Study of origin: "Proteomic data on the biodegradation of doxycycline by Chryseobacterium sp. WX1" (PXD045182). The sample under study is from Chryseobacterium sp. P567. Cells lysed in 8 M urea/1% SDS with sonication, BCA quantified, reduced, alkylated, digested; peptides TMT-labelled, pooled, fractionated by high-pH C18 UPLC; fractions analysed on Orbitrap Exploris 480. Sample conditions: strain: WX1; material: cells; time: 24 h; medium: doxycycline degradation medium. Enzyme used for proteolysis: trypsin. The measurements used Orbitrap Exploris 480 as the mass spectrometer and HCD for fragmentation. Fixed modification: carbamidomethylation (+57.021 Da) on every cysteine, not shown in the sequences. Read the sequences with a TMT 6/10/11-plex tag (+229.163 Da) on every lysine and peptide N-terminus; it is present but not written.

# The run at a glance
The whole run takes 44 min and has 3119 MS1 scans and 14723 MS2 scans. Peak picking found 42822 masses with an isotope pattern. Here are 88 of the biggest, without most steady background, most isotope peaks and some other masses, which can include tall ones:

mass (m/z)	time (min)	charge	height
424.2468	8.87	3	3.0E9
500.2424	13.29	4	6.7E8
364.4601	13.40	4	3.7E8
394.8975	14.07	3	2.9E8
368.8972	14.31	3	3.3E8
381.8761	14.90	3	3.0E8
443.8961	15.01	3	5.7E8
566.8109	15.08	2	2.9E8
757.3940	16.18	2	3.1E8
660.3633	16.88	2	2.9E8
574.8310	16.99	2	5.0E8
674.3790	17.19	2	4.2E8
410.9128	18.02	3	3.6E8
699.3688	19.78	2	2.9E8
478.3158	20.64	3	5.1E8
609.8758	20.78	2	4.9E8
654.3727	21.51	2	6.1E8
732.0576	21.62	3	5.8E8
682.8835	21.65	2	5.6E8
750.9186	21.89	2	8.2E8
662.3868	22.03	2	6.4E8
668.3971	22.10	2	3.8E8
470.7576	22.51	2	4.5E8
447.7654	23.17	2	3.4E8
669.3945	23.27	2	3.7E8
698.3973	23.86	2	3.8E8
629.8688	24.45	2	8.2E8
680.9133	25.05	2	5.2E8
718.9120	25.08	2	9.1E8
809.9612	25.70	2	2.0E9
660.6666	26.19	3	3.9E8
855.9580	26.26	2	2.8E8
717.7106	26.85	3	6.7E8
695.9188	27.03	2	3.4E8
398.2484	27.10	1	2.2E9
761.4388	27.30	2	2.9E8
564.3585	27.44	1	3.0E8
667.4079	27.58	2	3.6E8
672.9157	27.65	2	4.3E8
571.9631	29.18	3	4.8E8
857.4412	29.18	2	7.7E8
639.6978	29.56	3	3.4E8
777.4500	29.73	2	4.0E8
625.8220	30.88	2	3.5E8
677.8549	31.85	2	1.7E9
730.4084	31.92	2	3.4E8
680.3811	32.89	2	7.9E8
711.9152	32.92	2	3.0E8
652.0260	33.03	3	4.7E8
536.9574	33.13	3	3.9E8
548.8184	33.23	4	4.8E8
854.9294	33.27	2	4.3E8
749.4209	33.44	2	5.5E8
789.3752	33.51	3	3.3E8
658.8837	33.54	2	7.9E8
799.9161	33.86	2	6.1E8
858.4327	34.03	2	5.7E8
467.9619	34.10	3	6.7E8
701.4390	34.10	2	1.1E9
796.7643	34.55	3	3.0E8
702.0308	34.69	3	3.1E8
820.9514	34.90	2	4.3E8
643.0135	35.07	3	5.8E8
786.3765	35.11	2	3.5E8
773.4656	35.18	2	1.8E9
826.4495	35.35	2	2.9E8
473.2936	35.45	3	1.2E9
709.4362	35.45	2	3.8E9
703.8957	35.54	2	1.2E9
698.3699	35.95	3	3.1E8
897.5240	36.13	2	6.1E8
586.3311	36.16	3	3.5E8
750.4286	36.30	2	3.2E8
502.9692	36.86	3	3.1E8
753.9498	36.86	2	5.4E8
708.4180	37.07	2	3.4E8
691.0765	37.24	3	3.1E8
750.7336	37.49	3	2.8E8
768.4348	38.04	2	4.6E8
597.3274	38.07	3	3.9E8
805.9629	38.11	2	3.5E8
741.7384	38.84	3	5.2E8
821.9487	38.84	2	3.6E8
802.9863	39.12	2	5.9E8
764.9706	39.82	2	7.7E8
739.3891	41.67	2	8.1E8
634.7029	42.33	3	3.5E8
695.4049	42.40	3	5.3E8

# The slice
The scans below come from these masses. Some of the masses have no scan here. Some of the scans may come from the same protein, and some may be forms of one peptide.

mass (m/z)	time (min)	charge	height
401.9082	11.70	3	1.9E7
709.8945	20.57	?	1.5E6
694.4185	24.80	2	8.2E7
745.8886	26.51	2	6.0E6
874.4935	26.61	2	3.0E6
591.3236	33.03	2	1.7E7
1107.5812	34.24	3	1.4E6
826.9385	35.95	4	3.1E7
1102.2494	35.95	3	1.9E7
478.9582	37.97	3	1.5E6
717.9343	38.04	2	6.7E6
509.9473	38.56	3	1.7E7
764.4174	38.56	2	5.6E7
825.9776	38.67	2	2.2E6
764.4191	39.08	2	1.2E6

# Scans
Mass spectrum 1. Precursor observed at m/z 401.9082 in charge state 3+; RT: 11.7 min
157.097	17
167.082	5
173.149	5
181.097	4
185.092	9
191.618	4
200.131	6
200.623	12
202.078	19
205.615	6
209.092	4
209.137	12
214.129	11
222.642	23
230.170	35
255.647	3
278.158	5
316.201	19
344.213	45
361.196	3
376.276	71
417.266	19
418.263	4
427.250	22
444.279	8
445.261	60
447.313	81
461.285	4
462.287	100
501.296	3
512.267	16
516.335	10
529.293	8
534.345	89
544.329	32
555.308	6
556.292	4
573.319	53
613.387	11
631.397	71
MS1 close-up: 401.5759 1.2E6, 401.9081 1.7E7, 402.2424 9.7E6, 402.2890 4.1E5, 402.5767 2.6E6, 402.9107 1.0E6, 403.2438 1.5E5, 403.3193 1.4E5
Ion assignments:
157.097 → PS-CO internal
167.082 → PS-H2O internal
185.092 → PS internal
230.170 → tag ion
316.201 → y4++
344.213 → b1
376.276 → y1
417.266 → a2
427.250 → b2-H2O
445.261 → b2
447.313 → y2
516.335 → y3-H2O
534.345 → y3
555.308 → b3-H2O
556.292 → b3-NH3
573.319 → b3
613.387 → y4-H2O
631.397 → y4
Proposed peptide: NTQPSAK
Certainty: 98%
Could also be: none

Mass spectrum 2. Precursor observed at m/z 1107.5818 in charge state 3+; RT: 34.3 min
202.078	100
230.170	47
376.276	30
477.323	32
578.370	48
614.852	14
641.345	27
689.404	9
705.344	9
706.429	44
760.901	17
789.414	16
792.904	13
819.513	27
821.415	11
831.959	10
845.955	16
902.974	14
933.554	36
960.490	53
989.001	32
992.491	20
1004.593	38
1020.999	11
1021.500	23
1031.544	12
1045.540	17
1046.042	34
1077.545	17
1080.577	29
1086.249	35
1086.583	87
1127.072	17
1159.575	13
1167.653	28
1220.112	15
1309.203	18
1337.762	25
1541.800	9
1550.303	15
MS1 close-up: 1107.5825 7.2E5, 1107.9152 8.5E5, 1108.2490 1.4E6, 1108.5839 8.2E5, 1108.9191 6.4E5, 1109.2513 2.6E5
Ion assignments:
230.170 → tag ion
376.276 → y1
477.323 → y2
578.370 → y3
641.345 → b4-CH4SO
689.404 → y4-NH3
705.344 → b4
706.429 → y4
792.904 → b9++
819.513 → y5
821.415 → b10++
933.554 → y6
992.491 → b13++
1004.593 → y7
1020.999 → b14++
1021.500 → b14++ 13C
1077.545 → b15++
1086.249 → prec-CH4SO+++
1086.583 → prec-CH4SO+++ 13C
1167.653 → y8
1337.762 → y10
Proposed peptide: M[+15.9949]NVDKETYEGLNDGLYANLQTTK
Certainty: 99%
Could also be: none

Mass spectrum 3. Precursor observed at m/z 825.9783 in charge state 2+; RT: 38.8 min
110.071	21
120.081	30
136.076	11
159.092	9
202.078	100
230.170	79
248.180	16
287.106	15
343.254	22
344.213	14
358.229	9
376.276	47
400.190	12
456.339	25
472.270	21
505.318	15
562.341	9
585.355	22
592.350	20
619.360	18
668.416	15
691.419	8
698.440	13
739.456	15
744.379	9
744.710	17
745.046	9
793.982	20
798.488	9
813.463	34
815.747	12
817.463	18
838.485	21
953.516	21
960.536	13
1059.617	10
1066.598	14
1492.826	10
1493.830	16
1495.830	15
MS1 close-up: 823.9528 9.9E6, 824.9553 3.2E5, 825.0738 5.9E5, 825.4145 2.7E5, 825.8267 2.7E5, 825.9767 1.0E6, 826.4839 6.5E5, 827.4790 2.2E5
Ion assignments:
120.081 → imm(F)
230.170 → tag ion
344.213 → b1
376.276 → y1
472.270 → b2
505.318 → y2
585.355 → b3
592.350 → y3
691.419 → y4
698.440 → b4
813.463 → b5
817.463 → prec-NH3++
838.485 → y5
953.516 → y6
960.536 → b6
1066.598 → y7
Proposed peptide: NQLIDFVSEK
Certainty: 99%
Could also be: none

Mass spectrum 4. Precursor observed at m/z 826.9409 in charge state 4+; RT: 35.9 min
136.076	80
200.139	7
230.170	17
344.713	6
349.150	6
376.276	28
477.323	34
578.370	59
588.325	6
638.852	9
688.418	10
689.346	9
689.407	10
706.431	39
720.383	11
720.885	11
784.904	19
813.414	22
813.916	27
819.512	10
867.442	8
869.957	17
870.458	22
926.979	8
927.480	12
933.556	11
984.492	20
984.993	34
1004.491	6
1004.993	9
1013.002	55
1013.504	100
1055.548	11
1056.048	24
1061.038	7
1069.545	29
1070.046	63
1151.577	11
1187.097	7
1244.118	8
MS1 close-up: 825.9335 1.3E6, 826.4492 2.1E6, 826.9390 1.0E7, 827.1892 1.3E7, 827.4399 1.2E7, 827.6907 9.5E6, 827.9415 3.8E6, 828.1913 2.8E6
Relative to scan 2, this peptide measures about 15.99 Da lighter. Recurring here: that scan's y1, y2, y3, y4, y5 and y6. Shifted by that mass, divided by the ion's charge: that scan's b4 to 689.346, b9++ to 784.904, b10++ to 813.414, b13++ to 984.492, b14++ to 1013.002.
Ion assignments:
136.076 → imm(Y)
230.170 → tag ion
344.713 → y4-H2O++
349.150 → YAN internal
376.276 → y1
477.323 → y2
578.370 → y3
588.325 → b6++
638.852 → b7++
688.418 → y4-H2O
689.346 → b4
689.407 → y4-NH3
706.431 → y4
720.383 → b8++
720.885 → b8++ 13C
784.904 → b9++
813.414 → b10++
813.916 → b10++ 13C
819.512 → y5
869.957 → b11++
870.458 → b11++ 13C
926.979 → b12++
927.480 → b12++ 13C
933.556 → y6
984.492 → b13++
984.993 → b13++ 13C
1004.491 → b14-NH3++
1004.993 → b14-NH3++ 13C
1013.002 → b14++
1013.504 → b14++ 13C
1061.038 → b15-NH3++
1069.545 → b15++
1070.046 → b15++ 13C
Proposed peptide: MNVDKETYEGLNDGLYANLQTTK
Certainty: 99%
Could also be: none

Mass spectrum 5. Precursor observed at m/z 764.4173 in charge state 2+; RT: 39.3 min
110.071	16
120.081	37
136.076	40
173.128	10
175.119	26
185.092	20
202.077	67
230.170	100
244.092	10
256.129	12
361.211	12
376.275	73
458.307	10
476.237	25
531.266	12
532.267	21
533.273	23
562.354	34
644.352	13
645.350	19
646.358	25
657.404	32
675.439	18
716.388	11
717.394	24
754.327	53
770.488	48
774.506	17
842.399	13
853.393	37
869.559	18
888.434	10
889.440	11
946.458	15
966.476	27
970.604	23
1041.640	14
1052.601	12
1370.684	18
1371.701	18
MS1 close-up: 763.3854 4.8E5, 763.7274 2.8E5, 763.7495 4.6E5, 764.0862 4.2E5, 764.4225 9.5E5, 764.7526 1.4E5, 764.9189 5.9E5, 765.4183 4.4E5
Ion assignments:
136.076 → imm(Y)
230.170 → tag ion
361.211 → b1
376.275 → y1
476.237 → b2
562.354 → y2
675.439 → y3
754.327 → b4
774.506 → y4
853.393 → b5
966.476 → b6
1052.601 → y6
Proposed peptide: MDYDVIWK
Certainty: 99%
Could also be: none

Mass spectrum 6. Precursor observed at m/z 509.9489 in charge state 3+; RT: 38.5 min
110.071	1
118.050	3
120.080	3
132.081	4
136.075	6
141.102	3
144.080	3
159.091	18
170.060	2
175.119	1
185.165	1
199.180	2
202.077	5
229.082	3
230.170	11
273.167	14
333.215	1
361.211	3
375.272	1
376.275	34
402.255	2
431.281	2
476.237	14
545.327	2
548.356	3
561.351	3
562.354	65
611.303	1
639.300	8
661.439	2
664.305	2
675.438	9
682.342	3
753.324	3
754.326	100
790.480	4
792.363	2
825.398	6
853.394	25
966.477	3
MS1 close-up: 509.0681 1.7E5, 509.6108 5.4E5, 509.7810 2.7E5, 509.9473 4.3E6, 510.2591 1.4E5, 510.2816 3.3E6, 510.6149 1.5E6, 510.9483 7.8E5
The same neutral mass as scan 5, in a different charge state. The peaks in common include that scan's b1, b2, b4, b5, b6, y1, y2 and y3.
Ion assignments:
136.075 → imm(Y)
159.091 → imm(W)
230.170 → tag ion
273.167 → y2-NH3++
333.215 → a1
361.211 → b1
376.275 → y1
476.237 → b2
545.327 → y2-NH3
562.354 → y2
611.303 → a3
639.300 → b3
675.438 → y3
754.326 → b4
825.398 → a5
853.394 → b5
966.477 → b6
Proposed peptide: MDYDVIWK
Certainty: 99%
Could also be: none

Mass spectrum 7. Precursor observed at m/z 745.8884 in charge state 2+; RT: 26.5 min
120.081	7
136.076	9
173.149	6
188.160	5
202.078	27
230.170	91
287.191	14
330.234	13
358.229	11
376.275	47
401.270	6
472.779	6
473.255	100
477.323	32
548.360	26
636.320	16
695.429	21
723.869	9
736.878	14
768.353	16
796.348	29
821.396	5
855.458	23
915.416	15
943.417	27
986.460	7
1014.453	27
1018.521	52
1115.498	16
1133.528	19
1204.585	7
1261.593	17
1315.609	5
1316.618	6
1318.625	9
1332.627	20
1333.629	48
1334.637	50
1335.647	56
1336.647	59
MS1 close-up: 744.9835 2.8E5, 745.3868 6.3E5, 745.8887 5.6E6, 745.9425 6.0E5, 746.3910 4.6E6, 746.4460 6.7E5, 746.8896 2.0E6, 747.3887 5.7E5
Ion assignments:
120.081 → imm(F)
136.076 → imm(Y)
230.170 → tag ion
287.191 → b1
330.234 → a2
358.229 → b2
376.275 → y1
473.255 → b3
477.323 → y2
548.360 → y3
636.320 → b4
695.429 → y4
736.878 → prec-H2O++
768.353 → a5
796.348 → b5
855.458 → y5
915.416 → a6
943.417 → b6
986.460 → a7
1014.453 → b7
1018.521 → y6
1115.498 → b8
1204.585 → y8
Proposed peptide: GADYCFATK
Certainty: 99%
Could also be: none

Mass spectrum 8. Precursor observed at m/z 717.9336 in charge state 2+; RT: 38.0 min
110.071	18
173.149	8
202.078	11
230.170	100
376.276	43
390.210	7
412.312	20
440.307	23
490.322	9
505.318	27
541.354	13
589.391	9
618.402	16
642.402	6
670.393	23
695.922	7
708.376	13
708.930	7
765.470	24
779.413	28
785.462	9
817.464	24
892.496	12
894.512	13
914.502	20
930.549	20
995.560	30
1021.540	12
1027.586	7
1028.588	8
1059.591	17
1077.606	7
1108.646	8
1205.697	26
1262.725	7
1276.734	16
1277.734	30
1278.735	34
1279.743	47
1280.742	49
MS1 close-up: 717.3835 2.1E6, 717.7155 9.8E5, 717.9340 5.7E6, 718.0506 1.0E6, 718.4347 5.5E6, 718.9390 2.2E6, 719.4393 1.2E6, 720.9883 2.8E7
Ion assignments:
230.170 → tag ion
376.276 → y1
412.312 → a2
440.307 → b2
505.318 → y2
541.354 → b3
618.402 → y3
642.402 → a4
670.393 → b4
708.930 → prec-H2O++
765.470 → y4
817.464 → b5
894.512 → y5
930.549 → b6
995.560 → y6
1059.591 → b7
1108.646 → y7
Proposed peptide: PITEFIEK
Certainty: 99%
Could also be: none

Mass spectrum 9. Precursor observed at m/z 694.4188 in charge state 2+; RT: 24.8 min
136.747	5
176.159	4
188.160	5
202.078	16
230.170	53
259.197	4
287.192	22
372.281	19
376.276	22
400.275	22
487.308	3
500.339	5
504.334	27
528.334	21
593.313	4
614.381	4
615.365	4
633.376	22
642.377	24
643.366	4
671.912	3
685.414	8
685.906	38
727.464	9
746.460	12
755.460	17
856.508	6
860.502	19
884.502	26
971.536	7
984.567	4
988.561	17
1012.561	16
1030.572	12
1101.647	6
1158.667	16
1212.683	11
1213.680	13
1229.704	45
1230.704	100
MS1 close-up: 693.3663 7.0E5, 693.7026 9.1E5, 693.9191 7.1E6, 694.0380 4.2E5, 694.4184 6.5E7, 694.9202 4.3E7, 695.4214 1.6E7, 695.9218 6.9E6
Ion assignments:
230.170 → tag ion
259.197 → a1
287.192 → b1
372.281 → a2
376.276 → y1
400.275 → b2
487.308 → y2-NH3
500.339 → a3
504.334 → y2
528.334 → b3
614.381 → a4
615.365 → y3-H2O
633.376 → y3
642.377 → b4
685.414 → prec-H2O++
685.906 → prec-NH3++
727.464 → a5
746.460 → y4
755.460 → b5
856.508 → a6
860.502 → y5
884.502 → b6
971.536 → y6-NH3
984.567 → a7
988.561 → y6
1012.561 → b7
1101.647 → y7
Proposed peptide: GIQNLEQK
Certainty: 99%
Could also be: none

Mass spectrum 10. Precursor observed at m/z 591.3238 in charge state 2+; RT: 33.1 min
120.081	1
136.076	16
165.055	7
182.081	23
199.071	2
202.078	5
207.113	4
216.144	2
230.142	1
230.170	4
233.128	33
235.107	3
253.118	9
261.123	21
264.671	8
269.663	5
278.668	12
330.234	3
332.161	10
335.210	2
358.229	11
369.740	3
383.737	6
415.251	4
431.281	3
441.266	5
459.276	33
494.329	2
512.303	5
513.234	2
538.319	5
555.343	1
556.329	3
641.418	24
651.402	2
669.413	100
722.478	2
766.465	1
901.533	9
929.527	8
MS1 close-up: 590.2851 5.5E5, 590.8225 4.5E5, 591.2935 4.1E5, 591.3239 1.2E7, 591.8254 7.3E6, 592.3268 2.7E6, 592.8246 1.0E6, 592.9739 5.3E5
Ion assignments:
136.076 → imm(Y)
182.081 → y1
230.170 → tag ion
233.128 → PY-CO internal
235.107 → y2-H2O
253.118 → y2
261.123 → PY internal
330.234 → a1
332.161 → PYA internal
358.229 → b1
431.281 → a2
441.266 → b2-H2O
459.276 → b2
513.234 → y4
538.319 → b3-H2O
556.329 → b3
641.418 → a4
651.402 → b4-H2O
669.413 → b4
766.465 → b5
901.533 → a6
929.527 → b6
Proposed peptide: QTPLPYAY
Certainty: 99%
Could also be: none

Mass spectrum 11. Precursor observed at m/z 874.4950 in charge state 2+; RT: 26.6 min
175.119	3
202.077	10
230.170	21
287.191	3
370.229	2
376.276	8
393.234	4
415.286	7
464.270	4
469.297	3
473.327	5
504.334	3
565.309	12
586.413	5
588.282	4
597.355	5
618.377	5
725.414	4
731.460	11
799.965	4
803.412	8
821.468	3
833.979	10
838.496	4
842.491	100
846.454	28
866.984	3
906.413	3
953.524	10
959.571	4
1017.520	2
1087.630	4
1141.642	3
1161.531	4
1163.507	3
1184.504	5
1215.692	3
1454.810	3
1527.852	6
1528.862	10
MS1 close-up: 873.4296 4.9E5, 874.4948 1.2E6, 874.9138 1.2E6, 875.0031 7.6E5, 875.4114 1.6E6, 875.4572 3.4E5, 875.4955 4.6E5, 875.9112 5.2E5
Ion assignments:
230.170 → tag ion
287.191 → b1
370.229 → b2-CH4SO
376.276 → y1
469.297 → b3-CH4SO
504.334 → y2
597.355 → b4-CH4SO
618.377 → y3
725.414 → b5-CH4SO
731.460 → y4
838.496 → b6-CH4SO
842.491 → prec-CH4SO++
953.524 → b7-CH4SO
959.571 → y6
1017.520 → b7
1087.630 → y7
1215.692 → y8
Proposed peptide: GM[+15.9949]VQQIDLNQK
Certainty: 90%
Could also be: none

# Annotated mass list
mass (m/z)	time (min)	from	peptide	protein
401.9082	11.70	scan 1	NTQPSAK	Superoxide dismutase (A0A411DNS1)
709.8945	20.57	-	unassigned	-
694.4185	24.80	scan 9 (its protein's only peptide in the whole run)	GIQNLEQK	Type VI secretion system transmembrane protein TssO (A0A411DN75) (rests on one peptide)
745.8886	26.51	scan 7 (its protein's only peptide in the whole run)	GADYCFATK	Enoyl-CoA hydratase/isomerase family protein (A0AAD1DW61) (rests on one peptide)
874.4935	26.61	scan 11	GM[+15.9949]VQQIDLNQK	Decarboxylase (A0A411DMT8)
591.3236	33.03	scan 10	QTPLPYAY	Superoxide dismutase (A0A411DNS1)
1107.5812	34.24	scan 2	M[+15.9949]NVDKETYEGLNDGLYANLQTTK	peptidylprolyl isomerase (A0AAD1DY86)
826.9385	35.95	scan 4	MNVDKETYEGLNDGLYANLQTTK	peptidylprolyl isomerase (A0AAD1DY86)
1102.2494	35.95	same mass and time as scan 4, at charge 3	MNVDKETYEGLNDGLYANLQTTK	peptidylprolyl isomerase (A0AAD1DY86)
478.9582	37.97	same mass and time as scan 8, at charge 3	PITEFIEK	Deoxyhypusine synthase (A0A411DKD4)
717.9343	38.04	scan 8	PITEFIEK	Deoxyhypusine synthase (A0A411DKD4)
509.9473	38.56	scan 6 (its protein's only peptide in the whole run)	MDYDVIWK	Nitrogen fixation protein FixH (A0A411DNZ7) (rests on one peptide)
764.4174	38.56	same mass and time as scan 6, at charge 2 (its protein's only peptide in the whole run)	MDYDVIWK	Nitrogen fixation protein FixH (A0A411DNZ7) (rests on one peptide)
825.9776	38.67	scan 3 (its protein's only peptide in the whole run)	NQLIDFVSEK	Glycosyltransferase (A0A411DLF1) (rests on one peptide)
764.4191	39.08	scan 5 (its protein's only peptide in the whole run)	MDYDVIWK	Nitrogen fixation protein FixH (A0A411DNZ7) (rests on one peptide)

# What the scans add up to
- Scans 1 and 10: 2 peptides of Superoxide dismutase (EU348_12600, A0A411DNS1, Chryseobacterium indologenes). These scans cover residues 24-31 and 108-114 of its 224 residues.